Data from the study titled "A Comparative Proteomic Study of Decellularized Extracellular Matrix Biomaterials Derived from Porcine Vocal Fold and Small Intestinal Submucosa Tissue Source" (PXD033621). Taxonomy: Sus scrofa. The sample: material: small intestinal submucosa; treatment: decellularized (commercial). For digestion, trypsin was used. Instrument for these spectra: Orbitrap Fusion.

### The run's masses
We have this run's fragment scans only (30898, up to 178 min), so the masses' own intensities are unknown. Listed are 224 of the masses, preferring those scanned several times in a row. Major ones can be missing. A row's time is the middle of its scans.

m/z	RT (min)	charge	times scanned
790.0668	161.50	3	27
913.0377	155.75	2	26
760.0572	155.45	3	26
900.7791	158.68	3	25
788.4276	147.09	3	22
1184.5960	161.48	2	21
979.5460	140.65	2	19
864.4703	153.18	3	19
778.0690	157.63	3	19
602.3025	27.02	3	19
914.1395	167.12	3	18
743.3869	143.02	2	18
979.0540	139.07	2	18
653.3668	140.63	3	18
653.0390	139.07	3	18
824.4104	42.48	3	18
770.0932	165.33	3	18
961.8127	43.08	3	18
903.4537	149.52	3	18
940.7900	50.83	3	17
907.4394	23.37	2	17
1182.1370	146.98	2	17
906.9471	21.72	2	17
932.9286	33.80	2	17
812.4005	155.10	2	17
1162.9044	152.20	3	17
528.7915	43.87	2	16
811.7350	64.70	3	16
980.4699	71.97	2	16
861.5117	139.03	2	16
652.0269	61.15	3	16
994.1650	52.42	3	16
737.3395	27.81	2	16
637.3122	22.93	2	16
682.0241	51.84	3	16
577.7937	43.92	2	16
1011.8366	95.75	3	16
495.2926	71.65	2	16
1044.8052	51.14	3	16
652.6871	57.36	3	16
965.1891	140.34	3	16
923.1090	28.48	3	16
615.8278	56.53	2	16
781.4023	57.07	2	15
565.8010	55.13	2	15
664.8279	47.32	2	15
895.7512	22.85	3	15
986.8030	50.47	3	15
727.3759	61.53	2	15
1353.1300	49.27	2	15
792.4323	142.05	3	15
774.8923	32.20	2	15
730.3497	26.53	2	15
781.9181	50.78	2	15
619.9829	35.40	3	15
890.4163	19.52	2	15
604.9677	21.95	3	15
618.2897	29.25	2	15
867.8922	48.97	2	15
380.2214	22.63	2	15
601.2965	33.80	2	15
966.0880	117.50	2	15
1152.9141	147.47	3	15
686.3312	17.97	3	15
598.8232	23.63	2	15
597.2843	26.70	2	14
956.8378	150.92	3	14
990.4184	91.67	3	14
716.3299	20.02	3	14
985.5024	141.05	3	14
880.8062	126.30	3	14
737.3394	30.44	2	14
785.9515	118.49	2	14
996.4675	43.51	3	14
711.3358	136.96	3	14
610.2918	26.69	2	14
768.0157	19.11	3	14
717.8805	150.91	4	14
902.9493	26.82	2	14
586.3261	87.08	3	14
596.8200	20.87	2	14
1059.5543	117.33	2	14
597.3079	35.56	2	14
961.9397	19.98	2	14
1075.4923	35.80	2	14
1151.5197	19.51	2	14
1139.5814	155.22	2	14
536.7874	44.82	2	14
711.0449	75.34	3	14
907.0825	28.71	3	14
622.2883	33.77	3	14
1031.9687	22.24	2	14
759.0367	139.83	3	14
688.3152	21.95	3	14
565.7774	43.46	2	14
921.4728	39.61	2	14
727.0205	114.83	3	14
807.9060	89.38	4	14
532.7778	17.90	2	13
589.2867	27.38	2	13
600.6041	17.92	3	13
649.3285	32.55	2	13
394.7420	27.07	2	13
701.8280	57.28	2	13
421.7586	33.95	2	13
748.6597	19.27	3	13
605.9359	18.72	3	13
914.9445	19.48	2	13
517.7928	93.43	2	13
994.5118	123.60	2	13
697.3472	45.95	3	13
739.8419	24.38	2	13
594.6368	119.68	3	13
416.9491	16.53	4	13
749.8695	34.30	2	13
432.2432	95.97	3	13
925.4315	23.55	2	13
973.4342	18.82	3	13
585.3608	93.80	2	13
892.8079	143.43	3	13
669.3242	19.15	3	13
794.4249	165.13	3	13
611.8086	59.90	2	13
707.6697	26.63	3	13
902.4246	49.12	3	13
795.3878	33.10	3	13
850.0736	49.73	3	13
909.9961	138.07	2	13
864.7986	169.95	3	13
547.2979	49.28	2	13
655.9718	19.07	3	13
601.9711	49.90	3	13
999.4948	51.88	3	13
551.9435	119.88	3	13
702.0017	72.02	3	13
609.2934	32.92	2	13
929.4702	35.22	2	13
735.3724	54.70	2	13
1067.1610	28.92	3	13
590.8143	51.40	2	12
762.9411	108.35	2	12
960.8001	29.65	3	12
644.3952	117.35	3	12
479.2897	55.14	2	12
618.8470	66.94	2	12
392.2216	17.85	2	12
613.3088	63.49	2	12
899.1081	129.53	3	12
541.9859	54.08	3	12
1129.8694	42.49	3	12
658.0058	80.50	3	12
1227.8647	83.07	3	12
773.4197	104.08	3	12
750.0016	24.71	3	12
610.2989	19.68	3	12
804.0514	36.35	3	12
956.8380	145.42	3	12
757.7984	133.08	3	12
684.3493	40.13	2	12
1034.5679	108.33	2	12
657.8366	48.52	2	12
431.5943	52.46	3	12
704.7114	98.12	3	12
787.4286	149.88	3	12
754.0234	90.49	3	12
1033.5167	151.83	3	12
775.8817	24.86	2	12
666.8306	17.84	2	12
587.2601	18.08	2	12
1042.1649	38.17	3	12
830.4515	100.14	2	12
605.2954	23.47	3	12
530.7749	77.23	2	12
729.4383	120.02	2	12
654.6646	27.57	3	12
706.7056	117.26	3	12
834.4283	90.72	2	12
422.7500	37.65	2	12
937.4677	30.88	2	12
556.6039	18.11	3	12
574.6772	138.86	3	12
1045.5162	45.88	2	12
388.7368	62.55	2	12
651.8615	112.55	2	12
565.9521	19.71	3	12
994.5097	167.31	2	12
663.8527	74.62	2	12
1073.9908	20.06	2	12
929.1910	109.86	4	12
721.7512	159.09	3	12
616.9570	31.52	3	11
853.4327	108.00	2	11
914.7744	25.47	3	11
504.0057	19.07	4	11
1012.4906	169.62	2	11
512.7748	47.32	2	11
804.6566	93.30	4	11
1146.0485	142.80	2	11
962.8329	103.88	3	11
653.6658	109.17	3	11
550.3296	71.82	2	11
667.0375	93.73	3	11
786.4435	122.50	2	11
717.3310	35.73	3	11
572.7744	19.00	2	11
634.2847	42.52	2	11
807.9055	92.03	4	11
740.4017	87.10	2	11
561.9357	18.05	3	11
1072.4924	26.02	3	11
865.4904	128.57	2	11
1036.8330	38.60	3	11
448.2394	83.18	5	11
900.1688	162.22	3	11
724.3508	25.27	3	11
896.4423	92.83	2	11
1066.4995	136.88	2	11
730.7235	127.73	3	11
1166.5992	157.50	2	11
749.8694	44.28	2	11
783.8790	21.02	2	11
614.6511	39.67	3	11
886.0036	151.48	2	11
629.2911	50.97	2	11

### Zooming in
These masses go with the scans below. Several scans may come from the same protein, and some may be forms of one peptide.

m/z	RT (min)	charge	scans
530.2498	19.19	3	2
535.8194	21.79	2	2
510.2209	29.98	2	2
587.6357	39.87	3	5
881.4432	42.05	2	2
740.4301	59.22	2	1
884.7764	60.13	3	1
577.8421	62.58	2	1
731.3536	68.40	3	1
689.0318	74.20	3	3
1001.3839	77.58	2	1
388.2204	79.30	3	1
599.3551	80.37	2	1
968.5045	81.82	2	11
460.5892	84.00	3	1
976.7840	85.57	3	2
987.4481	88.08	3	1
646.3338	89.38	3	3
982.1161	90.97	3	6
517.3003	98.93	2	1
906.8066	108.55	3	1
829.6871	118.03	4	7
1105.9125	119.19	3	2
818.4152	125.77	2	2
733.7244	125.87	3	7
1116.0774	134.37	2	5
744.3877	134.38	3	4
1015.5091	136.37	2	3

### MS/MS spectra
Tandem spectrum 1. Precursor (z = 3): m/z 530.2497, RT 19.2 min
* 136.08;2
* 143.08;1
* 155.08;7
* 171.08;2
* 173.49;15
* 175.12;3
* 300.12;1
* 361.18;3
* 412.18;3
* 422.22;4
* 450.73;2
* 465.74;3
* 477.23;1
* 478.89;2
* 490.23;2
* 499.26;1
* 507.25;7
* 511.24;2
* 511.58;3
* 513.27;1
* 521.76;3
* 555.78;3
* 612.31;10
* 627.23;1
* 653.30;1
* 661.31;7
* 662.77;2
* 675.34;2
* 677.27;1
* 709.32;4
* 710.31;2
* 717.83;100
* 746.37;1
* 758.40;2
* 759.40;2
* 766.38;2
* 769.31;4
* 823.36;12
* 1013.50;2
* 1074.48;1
Peak identities: y1 = 175.12, y3 = 361.18, y4 = 490.23, y6 = 710.31, y7 = 823.36, y7(2+) = 412.18, y12(2+) = 661.31, y13(2+) = 717.83, y13(3+) = 478.89, y14(3+) = 511.24, b2 = 155.08, b8 = 766.38, y13-NH3(2+) = 709.32, P(ox)G-CO internal = 143.08, P(ox)G internal = 171.08, P(ox)GLRGD internal = 612.31, imm(Y) = 136.08, y14(3+) iso1 = 511.58
Proposed peptides:
* GPP(ox)GLRGDP(ox)GYEGER: strong, 90%
Protein: Collagen alpha-1(VI) chain (A0A480QX91)

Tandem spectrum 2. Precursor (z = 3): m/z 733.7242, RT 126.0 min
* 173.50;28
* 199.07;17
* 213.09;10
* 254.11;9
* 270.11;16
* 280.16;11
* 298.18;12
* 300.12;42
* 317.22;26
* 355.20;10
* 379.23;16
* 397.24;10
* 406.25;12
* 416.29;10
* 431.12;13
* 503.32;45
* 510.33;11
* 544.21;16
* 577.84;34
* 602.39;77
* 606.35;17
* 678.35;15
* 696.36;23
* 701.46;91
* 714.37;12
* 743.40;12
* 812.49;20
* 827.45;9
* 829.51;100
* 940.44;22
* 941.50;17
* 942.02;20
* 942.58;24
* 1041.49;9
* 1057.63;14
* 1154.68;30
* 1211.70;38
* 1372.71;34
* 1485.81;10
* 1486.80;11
Peak identities: y3 = 317.22, y4 = 416.29, y5 = 503.32, y6 = 602.39, y7 = 701.46, y8 = 829.51, y10 = 1057.63, y11 = 1154.68, y11(2+) = 577.84, y12 = 1211.70, y12(2+) = 606.35, y13 = 1372.71, y14 = 1485.81, y14(2+) = 743.40, b7 = 714.37, b8 = 827.45, y8-NH3 = 812.49, y8-H2O(2+) = 406.25, y13-NH3(2+) = 678.35, b2-H2O = 199.07, b3-H2O = 300.12, b7-H2O = 696.36, PD internal = 213.09, GPD internal = 270.11, PLS-H2O internal = 280.16, PLS internal = 298.18, PLSV internal = 397.24, C(cm)GPD internal = 431.12, PLSVL internal = 510.33, y14 iso1 = 1486.80
Proposed peptides:
* DTTPLSVLC(cm)GPDIQVVSVGIK: very strong, 99%
Protein: Collagen alpha-1(VI) chain (A0A480QX91)

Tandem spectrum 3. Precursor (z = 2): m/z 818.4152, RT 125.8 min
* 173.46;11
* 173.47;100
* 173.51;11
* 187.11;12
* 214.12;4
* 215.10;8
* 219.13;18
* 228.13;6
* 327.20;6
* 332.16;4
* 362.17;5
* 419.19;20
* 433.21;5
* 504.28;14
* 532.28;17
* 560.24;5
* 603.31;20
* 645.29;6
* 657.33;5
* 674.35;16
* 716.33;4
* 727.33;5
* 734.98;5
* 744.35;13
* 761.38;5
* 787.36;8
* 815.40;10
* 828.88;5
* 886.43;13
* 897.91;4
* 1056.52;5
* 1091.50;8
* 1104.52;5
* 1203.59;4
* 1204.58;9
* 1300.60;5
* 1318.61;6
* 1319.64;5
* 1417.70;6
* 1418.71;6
Peak identities: y2 = 219.13, b2 = 215.10, b3 = 362.17, b4 = 419.19, b5 = 532.28, b6 = 603.31, b7 = 674.35, b8 = 761.38, b11 = 1091.50, b12 = 1204.58, b14 = 1417.70, a2 = 187.11, a5 = 504.28, LNV internal = 327.20, b14 iso1 = 1418.71
Proposed peptides:
* DVFGLAASSDQLNVIS: very strong, 99%
Protein: Collagen alpha-1(VI) chain (A0A480QX91)

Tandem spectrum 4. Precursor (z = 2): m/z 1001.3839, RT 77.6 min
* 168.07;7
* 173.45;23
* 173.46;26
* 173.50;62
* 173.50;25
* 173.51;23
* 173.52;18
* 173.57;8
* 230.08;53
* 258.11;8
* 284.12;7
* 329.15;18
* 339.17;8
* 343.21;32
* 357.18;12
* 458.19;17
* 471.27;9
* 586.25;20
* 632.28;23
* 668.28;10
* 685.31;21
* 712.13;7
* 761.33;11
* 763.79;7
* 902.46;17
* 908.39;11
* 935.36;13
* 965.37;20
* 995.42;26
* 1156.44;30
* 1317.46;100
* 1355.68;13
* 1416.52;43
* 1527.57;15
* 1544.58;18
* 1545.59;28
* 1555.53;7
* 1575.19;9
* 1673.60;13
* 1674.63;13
Peak identities: y3 = 343.21, y4 = 471.27, y5 = 632.28, y6 = 761.33, y7 = 908.39, y8 = 995.42, y9 = 1156.44, y10 = 1317.46, y11 = 1416.52, y12 = 1544.58, b2 = 230.08, b3 = 329.15, b4 = 458.19, b5 = 586.25, b6 = 685.31, y12-NH3 = 1527.57, y12-H2O(2+) = 763.79, y15-H2O(2+) = 935.36, b6-NH3 = 668.28, EQ internal = 258.11, VEQ-H2O internal = 339.17, VEQ internal = 357.18, y12 iso1 = 1545.59
Proposed peptides:
* NN(deam)VEQVC(cm)C(cm)SFEC(cm)QPAR: weak, 55%
* N(deam)NVEQVC(cm)C(cm)SFEC(cm)QPAR: weak, 45%
Protein: Collagen alpha-1(VI) chain (A0A480QX91)

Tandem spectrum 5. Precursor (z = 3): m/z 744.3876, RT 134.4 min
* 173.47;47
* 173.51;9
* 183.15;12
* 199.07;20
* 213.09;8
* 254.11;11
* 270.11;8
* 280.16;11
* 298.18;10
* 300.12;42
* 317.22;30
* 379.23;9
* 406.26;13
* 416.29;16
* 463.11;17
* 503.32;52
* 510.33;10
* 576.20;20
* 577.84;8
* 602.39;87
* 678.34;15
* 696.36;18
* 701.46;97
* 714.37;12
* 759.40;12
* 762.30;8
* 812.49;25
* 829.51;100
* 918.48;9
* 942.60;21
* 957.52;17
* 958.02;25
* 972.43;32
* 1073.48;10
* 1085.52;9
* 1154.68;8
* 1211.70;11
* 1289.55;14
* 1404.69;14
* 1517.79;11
Peak identities: nothing assigned
Proposed peptides: none found

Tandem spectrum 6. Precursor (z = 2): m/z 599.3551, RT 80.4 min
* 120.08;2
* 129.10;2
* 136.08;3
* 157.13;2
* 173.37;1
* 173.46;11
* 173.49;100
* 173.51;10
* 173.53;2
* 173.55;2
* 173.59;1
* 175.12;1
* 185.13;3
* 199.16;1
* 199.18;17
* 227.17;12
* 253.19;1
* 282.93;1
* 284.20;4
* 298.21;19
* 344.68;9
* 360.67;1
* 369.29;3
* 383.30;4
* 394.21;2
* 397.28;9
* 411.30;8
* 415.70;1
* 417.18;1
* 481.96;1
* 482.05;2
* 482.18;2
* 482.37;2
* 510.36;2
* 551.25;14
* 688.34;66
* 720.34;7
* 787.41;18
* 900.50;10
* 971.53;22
Peak identities: y1 = 175.12, y6 = 688.34, y6(2+) = 344.68, y7 = 787.41, y7(2+) = 394.21, y8 = 900.50, y9 = 971.53, b2 = 227.17, b3 = 298.21, b4 = 411.30, b5 = 510.36, a2 = 199.18, a4 = 383.30, a5 = 482.37, LA-CO internal = 157.13, LA internal = 185.13, ALV internal = 284.20, LALV internal = 397.28, VP(ox)M(ox)G internal = 417.18
Proposed peptides:
* LLALVP(ox)M(ox)GVPR: very weak, 35%
* LLALVPM(ox)GVP(ox)R: very weak, 35%
* LLALVP(ox)MGVP(ox)R: very weak, 5%
* none of these: very weak, 25%
Protein: Cytochrome P450 (A0A8D1IK22), if the peptide is right

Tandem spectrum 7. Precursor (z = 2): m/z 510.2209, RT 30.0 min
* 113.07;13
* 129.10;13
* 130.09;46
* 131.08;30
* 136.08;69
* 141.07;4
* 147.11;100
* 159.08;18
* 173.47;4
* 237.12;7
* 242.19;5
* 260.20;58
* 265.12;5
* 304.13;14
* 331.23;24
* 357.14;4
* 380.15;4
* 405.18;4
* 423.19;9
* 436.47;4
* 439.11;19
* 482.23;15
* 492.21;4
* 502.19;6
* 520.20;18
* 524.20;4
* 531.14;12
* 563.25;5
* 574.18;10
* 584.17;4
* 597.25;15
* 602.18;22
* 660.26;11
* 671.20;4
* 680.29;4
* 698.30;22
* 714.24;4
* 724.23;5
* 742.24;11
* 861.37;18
Peak identities: y1 = 147.11, y2 = 260.20, y3 = 331.23, y4 = 482.23, y5 = 597.25, y6 = 698.30, y7 = 861.37, b2 = 159.08, b4 = 423.19, y1-H2O = 129.10, y1-NH3 = 130.09, y2-H2O = 242.19, y6-H2O = 680.29, b2-H2O = 141.07, b3-H2O = 304.13, b4-H2O = 405.18, b5-H2O = 520.20, b6-H2O = 671.20, b7-H2O = 742.24, a2 = 131.08, TY-CO internal = 237.12, TY internal = 265.12, YTD internal = 380.15, TDC(triox)A internal = 439.11, YTDC(triox) internal = 531.14, imm(Y) = 136.08
Proposed peptides:
* GTYTDC(triox)AIK: strong, 90%
Protein: Collagen alpha-1(VI) chain (A0A480QX91)

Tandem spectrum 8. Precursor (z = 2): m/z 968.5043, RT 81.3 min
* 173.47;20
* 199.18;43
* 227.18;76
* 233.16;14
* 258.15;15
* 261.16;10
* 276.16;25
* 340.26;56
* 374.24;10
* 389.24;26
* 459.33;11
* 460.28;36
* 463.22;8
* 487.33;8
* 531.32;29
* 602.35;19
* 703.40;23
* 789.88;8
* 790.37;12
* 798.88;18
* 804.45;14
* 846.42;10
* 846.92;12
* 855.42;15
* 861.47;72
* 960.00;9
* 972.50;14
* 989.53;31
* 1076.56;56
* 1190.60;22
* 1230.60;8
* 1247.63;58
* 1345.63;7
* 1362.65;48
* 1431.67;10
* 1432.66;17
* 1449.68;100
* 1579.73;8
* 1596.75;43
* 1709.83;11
Peak identities: y2 = 276.16, y3 = 389.24, y4 = 460.28, y5 = 531.32, y6 = 602.35, y7 = 703.40, y8 = 804.45, y9 = 861.47, y10 = 989.53, y11 = 1076.56, y12 = 1190.60, y13 = 1247.63, y14 = 1362.65, y15 = 1449.68, y16 = 1596.75, y16(2+) = 798.88, y17 = 1709.83, y17(2+) = 855.42, b2 = 227.18, b3 = 340.26, b4 = 487.33, y2-H2O = 258.15, y10-NH3 = 972.50, y13-NH3 = 1230.60, y14-NH3 = 1345.63, y15-H2O = 1431.67, y15-NH3 = 1432.66, y16-NH3 = 1579.73, y16-H2O(2+) = 789.88, y16-NH3(2+) = 790.37, y17-H2O(2+) = 846.42, y17-NH3(2+) = 846.92, a2 = 199.18, a4 = 459.33, precursor-NH3(2+) = 960.00, LF-CO internal = 233.16, LF internal = 261.16, LLF internal = 374.24, LFSD internal = 463.22
Proposed peptides:
* LLLFSDGNSQGTTAAAIEK: very strong, 99%
Protein: Collagen alpha-1(VI) chain (A0A480QX91)

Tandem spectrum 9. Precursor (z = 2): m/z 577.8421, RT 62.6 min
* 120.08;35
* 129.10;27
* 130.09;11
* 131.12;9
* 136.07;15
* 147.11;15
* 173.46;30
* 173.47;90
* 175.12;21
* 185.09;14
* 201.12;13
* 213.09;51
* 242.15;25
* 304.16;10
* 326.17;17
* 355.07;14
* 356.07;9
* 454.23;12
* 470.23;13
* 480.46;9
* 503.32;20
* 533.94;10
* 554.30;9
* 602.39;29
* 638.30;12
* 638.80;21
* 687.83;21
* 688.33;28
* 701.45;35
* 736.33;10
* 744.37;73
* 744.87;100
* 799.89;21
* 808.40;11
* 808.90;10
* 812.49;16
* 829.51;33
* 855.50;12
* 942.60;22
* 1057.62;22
Compared with scan 2, the neutral mass is about 1044.48 Da lighter. Recurring here: that scan's y5, y6, y7, y8 and y10.
Peak identities: y1 = 147.11, y5 = 503.32, y6 = 602.39, y7 = 701.45, y8 = 829.51, y9 = 942.60, y10 = 1057.62, b2 = 213.09, b3 = 326.17, b4 = 454.23, y1-H2O = 129.10, y1-NH3 = 130.09, y8-NH3 = 812.49, a2 = 185.09
Proposed peptides:
* PDIQVVSVGIK: very strong, 99%
Protein: Collagen alpha-1(VI) chain (A0A480QX91)

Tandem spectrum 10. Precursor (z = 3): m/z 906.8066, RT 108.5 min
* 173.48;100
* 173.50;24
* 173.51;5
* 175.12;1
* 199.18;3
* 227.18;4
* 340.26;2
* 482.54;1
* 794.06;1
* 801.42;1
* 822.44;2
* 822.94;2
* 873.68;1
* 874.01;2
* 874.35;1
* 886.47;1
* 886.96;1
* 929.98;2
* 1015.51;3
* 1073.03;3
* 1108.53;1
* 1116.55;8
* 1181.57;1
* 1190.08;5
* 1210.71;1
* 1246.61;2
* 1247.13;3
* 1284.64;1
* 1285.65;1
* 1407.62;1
Compared with scan 8, the neutral mass is about 782.40 Da heavier. Shared peaks include that scan's b2 and b3. Moved by the same mass, divided by the ion's charge: scan 8's y16(2+) to 1190.08 (y23(2+) here).
Peak identities: y1 = 175.12, y7 = 801.42, y16(2+) = 822.44, y17(2+) = 886.47, y18(2+) = 929.98, y20(2+) = 1015.51, y21(2+) = 1073.03, y22(2+) = 1116.55, y23(2+) = 1190.08, b2 = 227.18, b3 = 340.26, y23-NH3(2+) = 1181.57, a2 = 199.18, y16(2+) iso1 = 822.94
Proposed peptides:
* LLLFSDGNSQGTTAAAIEKAVQEAQR: strong, 90%
Protein: Collagen alpha-1(VI) chain (A0A480QX91)

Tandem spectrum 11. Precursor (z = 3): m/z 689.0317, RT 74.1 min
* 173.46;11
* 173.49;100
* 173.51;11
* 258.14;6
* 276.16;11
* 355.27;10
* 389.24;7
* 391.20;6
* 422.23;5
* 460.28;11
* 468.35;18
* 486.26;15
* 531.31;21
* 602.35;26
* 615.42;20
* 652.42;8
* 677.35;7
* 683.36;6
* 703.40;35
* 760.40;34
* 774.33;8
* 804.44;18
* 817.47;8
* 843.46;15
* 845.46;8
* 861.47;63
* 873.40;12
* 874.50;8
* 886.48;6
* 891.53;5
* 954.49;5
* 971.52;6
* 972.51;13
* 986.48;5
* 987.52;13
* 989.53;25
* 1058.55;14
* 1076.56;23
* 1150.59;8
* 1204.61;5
Peak identities: y2 = 276.16, y3 = 389.24, y4 = 460.28, y5 = 531.31, y6 = 602.35, y7 = 703.40, y8 = 804.44, y9 = 861.47, b3 = 355.27, b4 = 468.35, b5 = 615.42, b8 = 874.50, b9 = 989.53, b10 = 1076.56, b11 = 1204.61, y2-H2O = 258.14, y9-H2O = 843.46, y9-H2O(2+) = 422.23, b9-H2O = 971.52, b9-NH3 = 972.51, b9-H2O(2+) = 486.26, b10-H2O = 1058.55, precursor-NH3(3+) = 683.36
Proposed peptides:
* KLLLFSDGN(deam)SQGTTAAAIEK: weak, 45%
* none of these: weak, 55%
Protein: Collagen alpha-1(VI) chain (A0A480QX91), if the peptide is right

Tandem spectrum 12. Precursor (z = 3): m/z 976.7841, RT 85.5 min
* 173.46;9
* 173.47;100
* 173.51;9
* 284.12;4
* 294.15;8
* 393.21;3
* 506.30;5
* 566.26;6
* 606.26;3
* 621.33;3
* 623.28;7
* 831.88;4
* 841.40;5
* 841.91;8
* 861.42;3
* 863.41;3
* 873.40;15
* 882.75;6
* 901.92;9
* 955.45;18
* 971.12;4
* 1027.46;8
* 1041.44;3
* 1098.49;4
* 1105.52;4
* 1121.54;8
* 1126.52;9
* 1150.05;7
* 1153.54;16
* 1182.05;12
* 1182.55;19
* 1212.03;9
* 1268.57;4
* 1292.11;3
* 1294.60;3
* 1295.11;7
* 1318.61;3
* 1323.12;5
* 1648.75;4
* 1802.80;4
Peak identities: y2 = 294.15, y3 = 393.21, y4 = 506.30, y5 = 621.33, y14 = 1648.75, y15(2+) = 873.40, y16(2+) = 901.92, y21(2+) = 1153.54, y22(2+) = 1182.05, y24(2+) = 1294.60, y25(2+) = 1323.12, b3 = 284.12, b6 = 566.26, b7 = 623.28, b11 = 1027.46, b12 = 1126.52, b18(2+) = 831.88, b24(2+) = 1212.03, b25(2+) = 1268.57, y15-CH4SO(2+) = 841.40, y21-CH4SO(2+) = 1121.54, y22-CH4SO(2+) = 1150.05, precursor-CH4SO(3+) = 955.45, precursor-NH3(3+) = 971.12, y15-CH4SO(2+) iso1 = 841.91, y22(2+) iso1 = 1182.55, y24(2+) iso1 = 1295.11
Proposed peptides:
* GPEGPQGPP(ox)GHVGPP(ox)GPDEC(cm)EILDIVM(ox)K: moderate, 65%
* none of these: very weak, 35%
Protein: Collagen alpha-1(VI) chain (A0A480QX91), if the peptide is right

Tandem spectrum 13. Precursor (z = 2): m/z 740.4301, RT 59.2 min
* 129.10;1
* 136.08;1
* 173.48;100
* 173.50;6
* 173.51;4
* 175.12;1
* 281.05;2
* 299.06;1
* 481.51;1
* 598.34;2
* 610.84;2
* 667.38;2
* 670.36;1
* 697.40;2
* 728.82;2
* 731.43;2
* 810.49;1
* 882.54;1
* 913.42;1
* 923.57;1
Peak identities: y6 = 598.34, y7 = 697.40, y8 = 810.49, y9 = 923.57, b8 = 882.54, b12(2+) = 610.84, b13(2+) = 667.38, y1-H2O = 129.10, precursor-H2O(2+) = 731.43
Proposed peptides:
* KGLEELLVGGSHLK: strong, 90%
Protein: Collagen alpha-1(VI) chain (A0A480QX91)

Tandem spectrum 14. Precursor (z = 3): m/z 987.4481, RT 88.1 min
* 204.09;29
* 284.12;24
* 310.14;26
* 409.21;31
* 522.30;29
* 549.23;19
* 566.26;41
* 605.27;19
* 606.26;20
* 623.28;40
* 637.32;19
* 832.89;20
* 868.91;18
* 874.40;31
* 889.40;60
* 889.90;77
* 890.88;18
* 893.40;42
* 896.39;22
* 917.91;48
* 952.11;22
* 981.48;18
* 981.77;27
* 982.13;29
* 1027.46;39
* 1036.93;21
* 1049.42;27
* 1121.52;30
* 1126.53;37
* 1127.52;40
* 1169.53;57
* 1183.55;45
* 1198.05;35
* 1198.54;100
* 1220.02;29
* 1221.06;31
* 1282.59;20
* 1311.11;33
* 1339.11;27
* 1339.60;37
Peak identities: nothing assigned
Proposed peptides: unknown

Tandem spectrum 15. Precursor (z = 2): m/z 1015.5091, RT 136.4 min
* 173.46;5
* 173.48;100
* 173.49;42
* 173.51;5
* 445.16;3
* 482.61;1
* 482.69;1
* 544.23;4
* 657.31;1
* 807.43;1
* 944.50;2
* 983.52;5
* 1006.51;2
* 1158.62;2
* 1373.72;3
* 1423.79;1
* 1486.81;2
Peak identities: y7 = 807.43, y8 = 944.50, y10 = 1158.62, y12 = 1373.72, y13 = 1486.81, b4 = 445.16, b5 = 544.23, b6 = 657.31, precursor-CH4SO(2+) = 983.52, precursor-H2O(2+) = 1006.51
Proposed peptides:
* DAEEVISQTIHTIADM(ox)IK: strong, 90%
Protein: Collagen alpha-1(VI) chain (A0A480QX91)

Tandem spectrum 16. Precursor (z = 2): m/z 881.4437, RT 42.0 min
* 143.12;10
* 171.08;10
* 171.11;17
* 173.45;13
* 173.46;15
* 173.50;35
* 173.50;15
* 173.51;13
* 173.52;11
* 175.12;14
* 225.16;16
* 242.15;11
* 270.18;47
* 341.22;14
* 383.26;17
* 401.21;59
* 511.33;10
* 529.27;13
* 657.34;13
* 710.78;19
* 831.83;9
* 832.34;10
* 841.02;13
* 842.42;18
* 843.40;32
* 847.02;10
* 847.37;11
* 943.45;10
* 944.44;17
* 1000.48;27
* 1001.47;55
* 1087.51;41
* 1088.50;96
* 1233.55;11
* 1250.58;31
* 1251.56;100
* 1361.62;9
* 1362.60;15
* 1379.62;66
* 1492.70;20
Peak identities: y1 = 175.12, y3 = 401.21, y4 = 529.27, y5 = 657.34, y7 = 843.40, y8 = 944.44, y9 = 1001.47, y10 = 1088.50, y11 = 1251.56, y12 = 1379.62, y13 = 1492.70, b2 = 171.11, b3 = 270.18, b4 = 383.26, b5 = 511.33, y11-H2O = 1233.55, y12-H2O = 1361.62, y12-NH3 = 1362.60, a2 = 143.12, LQ internal = 242.15, VLQ internal = 341.22
Proposed peptides:
* VAVLQYSGTGQ(deam)QQPER: strong, 90%
* VAVLQYSGTGQQ(deam)QPER: very weak, 5%
Protein: Collagen alpha-1(VI) chain (A0A480QX91)

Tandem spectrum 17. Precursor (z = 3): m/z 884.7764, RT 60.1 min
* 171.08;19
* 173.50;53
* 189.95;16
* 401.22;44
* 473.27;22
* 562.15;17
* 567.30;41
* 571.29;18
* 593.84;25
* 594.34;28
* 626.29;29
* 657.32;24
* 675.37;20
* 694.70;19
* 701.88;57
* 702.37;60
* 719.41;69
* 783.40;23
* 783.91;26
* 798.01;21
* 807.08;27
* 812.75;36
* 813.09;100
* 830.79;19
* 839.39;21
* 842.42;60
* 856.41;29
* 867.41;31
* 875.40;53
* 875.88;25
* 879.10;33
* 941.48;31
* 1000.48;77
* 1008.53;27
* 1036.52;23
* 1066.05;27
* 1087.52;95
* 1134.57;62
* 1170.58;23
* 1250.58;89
Peak identities: y3 = 401.22, y5 = 657.32, y7 = 842.42, y9 = 1000.48, y10 = 1087.52, y11 = 1250.58, y18(2+) = 1008.53, y19(2+) = 1066.05, y20(2+) = 1134.57, y22(3+) = 812.75, b13(2+) = 701.88, b14(2+) = 783.40, b8-NH3 = 875.40, precursor-NH3(3+) = 879.10, b13(2+) iso1 = 702.37, y22(3+) iso1 = 813.09
Proposed peptides:
* TDPAHDVRVAVLQYSGTGQQQPER: strong, 90%
Protein: Collagen alpha-1(VI) chain (A0A480QX91)

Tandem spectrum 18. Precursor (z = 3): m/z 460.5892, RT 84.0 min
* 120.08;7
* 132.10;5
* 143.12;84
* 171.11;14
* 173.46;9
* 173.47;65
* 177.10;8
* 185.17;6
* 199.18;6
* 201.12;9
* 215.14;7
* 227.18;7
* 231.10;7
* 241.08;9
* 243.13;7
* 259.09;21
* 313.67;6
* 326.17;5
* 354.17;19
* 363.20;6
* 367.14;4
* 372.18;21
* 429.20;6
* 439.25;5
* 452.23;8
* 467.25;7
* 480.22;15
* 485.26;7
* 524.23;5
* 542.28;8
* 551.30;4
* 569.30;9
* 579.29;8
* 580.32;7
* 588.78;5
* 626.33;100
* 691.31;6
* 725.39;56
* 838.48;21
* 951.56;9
Peak identities: y5 = 569.30, y6 = 626.33, y6(2+) = 313.67, y7 = 725.39, y7(2+) = 363.20, y8 = 838.48, y9 = 951.56, b2 = 171.11, b4 = 429.20, b5 = 542.28, y5-H2O = 551.30, a2 = 143.12, LL-CO internal = 199.18, LE-CO internal = 215.14, LL internal = 227.18, EE-CO internal = 231.10, EE-H2O internal = 241.08, LE internal = 243.13, EE internal = 259.09, LEE-H2O internal = 354.17, GGS(fo)H internal = 367.14, LEE internal = 372.18, LEEL internal = 485.26
Proposed peptides:
* GLEELLVGGS(fo)HLK: strong, 85%
* none of these: very weak, 15%
Protein: Collagen alpha-1(VI) chain (A0A480QX91)

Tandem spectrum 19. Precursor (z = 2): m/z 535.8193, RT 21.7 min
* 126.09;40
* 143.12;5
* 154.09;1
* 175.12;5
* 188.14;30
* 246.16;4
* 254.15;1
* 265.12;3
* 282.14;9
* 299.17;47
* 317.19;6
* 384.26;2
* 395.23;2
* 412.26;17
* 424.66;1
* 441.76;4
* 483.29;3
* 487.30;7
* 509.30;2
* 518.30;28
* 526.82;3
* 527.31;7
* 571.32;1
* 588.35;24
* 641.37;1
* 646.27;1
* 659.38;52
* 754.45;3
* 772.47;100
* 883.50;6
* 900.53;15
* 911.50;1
Peak identities: y1 = 175.12, y5 = 588.35, y6 = 659.38, b5 = 412.26, b6 = 483.29, y5-NH3 = 571.32, a5 = 384.26, precursor-H2O(2+) = 526.82, precursor-NH3(2+) = 527.31, AGVA internal = 299.17
Proposed peptides:
* LAGVAAIK(cm)GGR: very weak, 35%
* AVAQLGKDLR: very weak, 15%
* none of these: weak, 50%
Protein: Heterogeneous nuclear ribonucleoprotein D-like (HNRNPDL, A0A4X1TDQ3), if the peptide is right

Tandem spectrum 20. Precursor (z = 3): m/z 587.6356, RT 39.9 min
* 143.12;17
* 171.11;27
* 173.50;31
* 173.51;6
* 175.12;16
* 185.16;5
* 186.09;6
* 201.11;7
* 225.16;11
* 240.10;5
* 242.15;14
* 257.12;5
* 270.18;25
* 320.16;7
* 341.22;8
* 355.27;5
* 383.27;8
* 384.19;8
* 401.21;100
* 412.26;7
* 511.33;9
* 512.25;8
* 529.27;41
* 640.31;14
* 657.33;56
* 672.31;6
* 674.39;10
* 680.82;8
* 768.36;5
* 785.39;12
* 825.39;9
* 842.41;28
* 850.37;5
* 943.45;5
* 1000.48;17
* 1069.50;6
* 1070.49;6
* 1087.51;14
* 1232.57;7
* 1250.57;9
Against scan 16, the neutral mass is about 0.99 Da lighter. Shared peaks include that scan's b2, b3, b4, b5, y1, y3, y4 and y5. Shifted by that mass: that scan's y7 to 842.41, y8 to 943.45, y9 to 1000.48, y10 to 1087.51, y11 to 1250.57.
Peak identities: y1 = 175.12, y3 = 401.21, y3(2+) = 201.11, y4 = 529.27, y5 = 657.33, y6 = 785.39, y7 = 842.41, y8 = 943.45, y9 = 1000.48, y10 = 1087.51, y11 = 1250.57, b2 = 171.11, b3 = 270.18, b4 = 383.27, b5 = 511.33, b6 = 674.39, y3-NH3 = 384.19, y4-NH3 = 512.25, y5-NH3 = 640.31, y5-H2O(2+) = 320.16, y6-NH3 = 768.36, y7-NH3 = 825.39, y10-H2O = 1069.50, y10-NH3 = 1070.49, y11-H2O = 1232.57, y12-H2O(2+) = 680.82, a2 = 143.12, a4 = 355.27, GQ internal = 186.09, LQ internal = 242.15, QQ internal = 257.12, VLQ internal = 341.22, AVLQ internal = 412.26
Proposed peptides:
* VAVLQYSGTGQQQPER: very strong, 99%
Protein: Collagen alpha-1(VI) chain (A0A480QX91)

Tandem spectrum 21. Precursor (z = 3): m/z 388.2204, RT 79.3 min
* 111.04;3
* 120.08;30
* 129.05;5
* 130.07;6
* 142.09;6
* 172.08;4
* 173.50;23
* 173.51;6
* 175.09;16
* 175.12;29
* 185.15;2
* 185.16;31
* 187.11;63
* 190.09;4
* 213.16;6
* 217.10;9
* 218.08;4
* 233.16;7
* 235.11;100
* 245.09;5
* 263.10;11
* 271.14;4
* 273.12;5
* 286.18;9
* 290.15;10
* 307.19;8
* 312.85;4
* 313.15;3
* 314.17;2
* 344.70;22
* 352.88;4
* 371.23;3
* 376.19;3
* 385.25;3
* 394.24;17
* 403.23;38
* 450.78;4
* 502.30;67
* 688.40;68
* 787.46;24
Peak identities: y1 = 175.12, y2 = 290.15, y3 = 403.23, y4 = 502.30, y5 = 688.40, y5(2+) = 344.70, y6 = 787.46, y6(2+) = 394.24, y7(2+) = 450.78, b2 = 263.10, b3 = 376.19, y2-NH3 = 273.12, b2-H2O = 245.09, a2 = 235.11, IV-CO internal = 185.16, IV internal = 213.16, VK(cm) internal = 286.18, VK(cm)V internal = 385.25, imm(F) = 120.08
Proposed peptides:
* DFIVK(cm)VIDR: moderate, 75%
* none of these: very weak, 25%
Protein: Collagen alpha-1(VI) chain (A0A480QX91), if the peptide is right

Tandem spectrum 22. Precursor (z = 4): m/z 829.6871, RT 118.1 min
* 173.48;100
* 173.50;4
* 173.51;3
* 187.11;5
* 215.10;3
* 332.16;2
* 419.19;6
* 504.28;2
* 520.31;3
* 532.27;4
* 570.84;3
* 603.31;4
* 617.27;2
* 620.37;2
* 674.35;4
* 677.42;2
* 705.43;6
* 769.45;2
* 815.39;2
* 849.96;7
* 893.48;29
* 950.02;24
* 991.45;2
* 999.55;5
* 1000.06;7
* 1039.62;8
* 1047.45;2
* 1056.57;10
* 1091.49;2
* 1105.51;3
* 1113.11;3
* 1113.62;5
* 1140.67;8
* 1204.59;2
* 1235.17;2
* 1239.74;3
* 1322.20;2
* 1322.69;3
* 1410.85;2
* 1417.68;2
Peak identities: y10 = 1039.62, y10(2+) = 520.31, y11 = 1140.67, y11(2+) = 570.84, y12 = 1239.74, y12(2+) = 620.37, y14(2+) = 705.43, y15(2+) = 769.45, y16(2+) = 849.96, y17(2+) = 893.48, y18(2+) = 950.02, y19(2+) = 999.55, y20(2+) = 1056.57, y21(2+) = 1113.11, b2 = 215.10, b4 = 419.19, b5 = 532.27, b6 = 603.31, b7 = 674.35, b11 = 1091.49, b12 = 1204.59, b14 = 1417.68, a2 = 187.11, a5 = 504.28, y19(2+) iso1 = 1000.06, y21(2+) iso1 = 1113.62
Proposed peptides:
* DVFGLAASSDQLNVISC(cm)QGLVTP(ox)GRPGISLVK: very weak, 35%
* DVFGLAASSDQLNVISC(cm)QGLVTPGRP(ox)GISLVK: very weak, 35%
* none of these: very weak, 30%
Protein: Collagen alpha-1(VI) chain (A0A480QX91), if the peptide is right

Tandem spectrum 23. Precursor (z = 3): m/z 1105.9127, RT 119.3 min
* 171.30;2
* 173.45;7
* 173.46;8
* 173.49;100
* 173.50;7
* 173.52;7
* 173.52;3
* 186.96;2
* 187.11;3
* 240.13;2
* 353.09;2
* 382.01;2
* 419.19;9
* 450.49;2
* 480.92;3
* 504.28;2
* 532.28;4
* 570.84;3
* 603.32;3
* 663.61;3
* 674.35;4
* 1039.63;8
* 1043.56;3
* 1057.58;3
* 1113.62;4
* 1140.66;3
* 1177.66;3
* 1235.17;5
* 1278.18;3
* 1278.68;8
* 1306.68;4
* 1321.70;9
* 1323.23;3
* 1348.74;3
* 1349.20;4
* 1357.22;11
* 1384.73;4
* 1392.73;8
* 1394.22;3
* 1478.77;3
Peak identities: y10 = 1039.63, y11 = 1140.66, y11(2+) = 570.84, y24(2+) = 1278.18, y25(2+) = 1321.70, y26(2+) = 1357.22, y27(2+) = 1392.73, b4 = 419.19, b5 = 532.28, b6 = 603.32, b7 = 674.35, a2 = 187.11, a5 = 504.28, y24(2+) iso1 = 1278.68
Proposed peptides:
* DVFGLAASSDQLNVISC(cm)QGLVTP(ox)GRPGISLVK: very weak, 20%
* DVFGLAASSDQLNVISC(cm)QGLVTPGRP(ox)GISLVK: very weak, 20%
* none of these: weak, 60%
Protein: Collagen alpha-1(VI) chain (A0A480QX91), if the peptide is right

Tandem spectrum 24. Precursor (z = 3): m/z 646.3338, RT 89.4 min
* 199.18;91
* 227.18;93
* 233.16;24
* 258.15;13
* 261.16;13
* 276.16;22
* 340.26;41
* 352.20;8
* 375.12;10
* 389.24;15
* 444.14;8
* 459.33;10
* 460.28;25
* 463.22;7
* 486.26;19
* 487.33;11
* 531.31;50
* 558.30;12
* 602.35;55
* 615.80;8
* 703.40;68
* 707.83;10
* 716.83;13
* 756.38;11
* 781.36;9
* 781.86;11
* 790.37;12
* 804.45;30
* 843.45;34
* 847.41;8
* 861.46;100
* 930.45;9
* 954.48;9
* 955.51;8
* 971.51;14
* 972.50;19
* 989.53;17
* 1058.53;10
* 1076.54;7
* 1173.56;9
Compared with scan 8, this peptide measures about 0.99 Da heavier. Recurring here: scan 8's y3, y4, y5, y6, y7, y8, y9 and y10.
Peak identities: y2 = 276.16, y3 = 389.24, y4 = 460.28, y5 = 531.31, y6 = 602.35, y7 = 703.40, y7(2+) = 352.20, y8 = 804.45, y9 = 861.46, y10 = 989.53, b2 = 227.18, b3 = 340.26, b4 = 487.33, y2-H2O = 258.15, y9-H2O = 843.45, y10-H2O = 971.51, y10-NH3 = 972.50, y10-H2O(2+) = 486.26, y13-H2O(2+) = 615.80, y15-H2O(2+) = 716.83, y16-H2O(2+) = 790.37, b9-H2O = 930.45, a2 = 199.18, a4 = 459.33, LF-CO internal = 233.16, LF internal = 261.16, SDGN(deam) internal = 375.12, LFSD internal = 463.22
Proposed peptides:
* LLLFSDGN(deam)SQGTTAAAIEK: strong, 85%
* none of these: very weak, 15%
Protein: Collagen alpha-1(VI) chain (A0A480QX91)

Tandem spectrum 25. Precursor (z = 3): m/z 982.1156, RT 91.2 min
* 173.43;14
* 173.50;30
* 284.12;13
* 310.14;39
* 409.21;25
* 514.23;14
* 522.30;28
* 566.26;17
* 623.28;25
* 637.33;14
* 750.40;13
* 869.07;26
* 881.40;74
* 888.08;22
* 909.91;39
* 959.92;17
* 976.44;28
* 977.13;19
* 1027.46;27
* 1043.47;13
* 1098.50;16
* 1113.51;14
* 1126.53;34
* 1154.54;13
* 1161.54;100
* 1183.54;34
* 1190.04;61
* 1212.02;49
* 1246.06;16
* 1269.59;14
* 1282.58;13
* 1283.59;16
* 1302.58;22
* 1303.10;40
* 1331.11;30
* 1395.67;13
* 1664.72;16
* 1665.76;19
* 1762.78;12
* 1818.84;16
Peak identities: nothing assigned
Proposed peptides: no reliable match

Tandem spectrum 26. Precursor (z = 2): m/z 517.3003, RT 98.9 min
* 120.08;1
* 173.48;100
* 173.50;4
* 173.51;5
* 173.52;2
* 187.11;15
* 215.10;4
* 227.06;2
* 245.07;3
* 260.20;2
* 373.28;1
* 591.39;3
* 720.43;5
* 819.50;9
Peak identities: y2 = 260.20, y3 = 373.28, y5 = 591.39, y6 = 720.43, y7 = 819.50, b2 = 215.10, a2 = 187.11, imm(F) = 120.08
Proposed peptides:
* DVVEAFLLK: very strong, 99%
Protein: Cytochrome P450 (A0A8D1IK22)

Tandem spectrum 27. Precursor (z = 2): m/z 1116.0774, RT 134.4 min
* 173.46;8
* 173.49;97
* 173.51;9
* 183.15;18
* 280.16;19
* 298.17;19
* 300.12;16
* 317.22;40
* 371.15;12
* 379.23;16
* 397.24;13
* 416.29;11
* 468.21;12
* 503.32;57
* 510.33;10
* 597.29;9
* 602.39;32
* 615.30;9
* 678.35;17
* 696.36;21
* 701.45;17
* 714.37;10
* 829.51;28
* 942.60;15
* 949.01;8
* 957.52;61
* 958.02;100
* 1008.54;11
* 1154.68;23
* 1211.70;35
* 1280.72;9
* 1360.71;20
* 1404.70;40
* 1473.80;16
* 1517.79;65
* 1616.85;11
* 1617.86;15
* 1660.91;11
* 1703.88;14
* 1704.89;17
Peak identities: nothing assigned
Proposed peptides: none found

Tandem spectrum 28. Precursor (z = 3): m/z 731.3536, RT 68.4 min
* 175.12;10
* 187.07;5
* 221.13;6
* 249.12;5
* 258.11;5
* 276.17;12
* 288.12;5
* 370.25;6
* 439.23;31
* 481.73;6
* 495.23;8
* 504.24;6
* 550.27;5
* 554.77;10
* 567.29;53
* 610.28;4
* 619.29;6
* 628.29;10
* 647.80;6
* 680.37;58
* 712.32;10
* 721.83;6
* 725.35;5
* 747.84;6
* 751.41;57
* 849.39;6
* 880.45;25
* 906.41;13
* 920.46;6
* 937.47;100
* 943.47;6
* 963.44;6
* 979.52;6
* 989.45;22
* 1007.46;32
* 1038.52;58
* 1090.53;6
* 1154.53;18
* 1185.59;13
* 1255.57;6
Peak identities: y1 = 175.12, y2 = 276.17, y3 = 439.23, y4 = 567.29, y5 = 680.37, y6 = 751.41, y7 = 880.45, y8 = 937.47, y9 = 1038.52, y10 = 1185.59, b3 = 370.25, b7 = 849.39, b8 = 906.41, b9 = 1007.46, b9(2+) = 504.24, b10 = 1154.53, b11 = 1255.57, b11(2+) = 628.29, y4-NH3 = 550.27, b9-CH4SO = 943.47, b9-H2O = 989.45, b9-H2O(2+) = 495.23, b10-CH4SO = 1090.53, b11-H2O(2+) = 619.29, b12-H2O(2+) = 647.80, b13-H2O(2+) = 712.32, b14-H2O(2+) = 747.84, precursor-H2O(3+) = 725.35, GE internal = 187.07, TF-CO internal = 221.13, TF internal = 249.12, GEA internal = 258.11, TGE internal = 288.12
Proposed peptides:
* KLQW(diox)M(ox)GGGTFTGEALQYTR: strong, 85%
* none of these: very weak, 15%
Protein: Collagen alpha-1(VI) chain (A0A480QX91)

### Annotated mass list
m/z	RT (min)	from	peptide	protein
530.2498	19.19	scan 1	GPP(ox)GLRGDP(ox)GYEGER	Collagen alpha-1(VI) chain (A0A480QX91)
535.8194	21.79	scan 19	LAGVAAIK(cm)GGR (only a guess)	HNRNPDL, if the peptide is right
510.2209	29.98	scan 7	GTYTDC(triox)AIK	Collagen alpha-1(VI) chain (A0A480QX91)
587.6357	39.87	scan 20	VAVLQYSGTGQQQPER	Collagen alpha-1(VI) chain (A0A480QX91)
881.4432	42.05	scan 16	VAVLQYSGTGQ(deam)QQPER (site uncertain)	Collagen alpha-1(VI) chain (A0A480QX91)
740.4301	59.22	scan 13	KGLEELLVGGSHLK	Collagen alpha-1(VI) chain (A0A480QX91)
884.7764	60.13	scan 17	TDPAHDVRVAVLQYSGTGQQQPER	Collagen alpha-1(VI) chain (A0A480QX91)
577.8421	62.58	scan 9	PDIQVVSVGIK	Collagen alpha-1(VI) chain (A0A480QX91)
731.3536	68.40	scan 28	KLQW(diox)M(ox)GGGTFTGEALQYTR	Collagen alpha-1(VI) chain (A0A480QX91)
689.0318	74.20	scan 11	KLLLFSDGN(deam)SQGTTAAAIEK (only a guess)	Collagen alpha-1(VI) chain (A0A480QX91), if the peptide is right
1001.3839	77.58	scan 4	NN(deam)VEQVC(cm)C(cm)SFEC(cm)QPAR (site uncertain)	Collagen alpha-1(VI) chain (A0A480QX91)
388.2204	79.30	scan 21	DFIVK(cm)VIDR (uncertain)	Collagen alpha-1(VI) chain (A0A480QX91), if the peptide is right
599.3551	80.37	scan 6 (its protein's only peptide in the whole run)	LLALVP(ox)M(ox)GVPR (only a guess)	Cytochrome P450 (A0A8D1IK22), if the peptide is right (rests on one peptide)
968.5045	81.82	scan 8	LLLFSDGNSQGTTAAAIEK	Collagen alpha-1(VI) chain (A0A480QX91)
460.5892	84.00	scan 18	GLEELLVGGS(fo)HLK	Collagen alpha-1(VI) chain (A0A480QX91)
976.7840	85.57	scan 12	GPEGPQGPP(ox)GHVGPP(ox)GPDEC(cm)EILDIVM(ox)K (uncertain)	Collagen alpha-1(VI) chain (A0A480QX91), if the peptide is right
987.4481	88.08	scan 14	unknown	-
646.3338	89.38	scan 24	LLLFSDGN(deam)SQGTTAAAIEK	Collagen alpha-1(VI) chain (A0A480QX91)
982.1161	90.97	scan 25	unknown	-
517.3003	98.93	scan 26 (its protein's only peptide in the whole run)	DVVEAFLLK	Cytochrome P450 (A0A8D1IK22) (rests on one peptide)
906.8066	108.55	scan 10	LLLFSDGNSQGTTAAAIEKAVQEAQR	Collagen alpha-1(VI) chain (A0A480QX91)
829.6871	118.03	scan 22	DVFGLAASSDQLNVISC(cm)QGLVTP(ox)GRPGISLVK (only a guess)	Collagen alpha-1(VI) chain (A0A480QX91), if the peptide is right
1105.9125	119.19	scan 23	DVFGLAASSDQLNVISC(cm)QGLVTP(ox)GRPGISLVK (only a guess)	Collagen alpha-1(VI) chain (A0A480QX91), if the peptide is right
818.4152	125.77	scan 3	DVFGLAASSDQLNVIS	Collagen alpha-1(VI) chain (A0A480QX91)
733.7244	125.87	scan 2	DTTPLSVLC(cm)GPDIQVVSVGIK	Collagen alpha-1(VI) chain (A0A480QX91)
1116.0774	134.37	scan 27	unknown	-
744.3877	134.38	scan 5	unknown	-
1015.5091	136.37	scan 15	DAEEVISQTIHTIADM(ox)IK	Collagen alpha-1(VI) chain (A0A480QX91)

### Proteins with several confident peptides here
- Scans 1, 2, 3, 4, 7, 8, 9, 10, 13, 15, 16, 17, 18, 20, 24 and 28: 14 peptides of Collagen alpha-1(VI) chain (A0A480QX91). These scans cover residues 126-148, 223-271, 815-833, 859-895, 986-1009 and 1060-1085 of its 1149 residues. Scans 11, 12, 21, 22 and 23 may belong here too.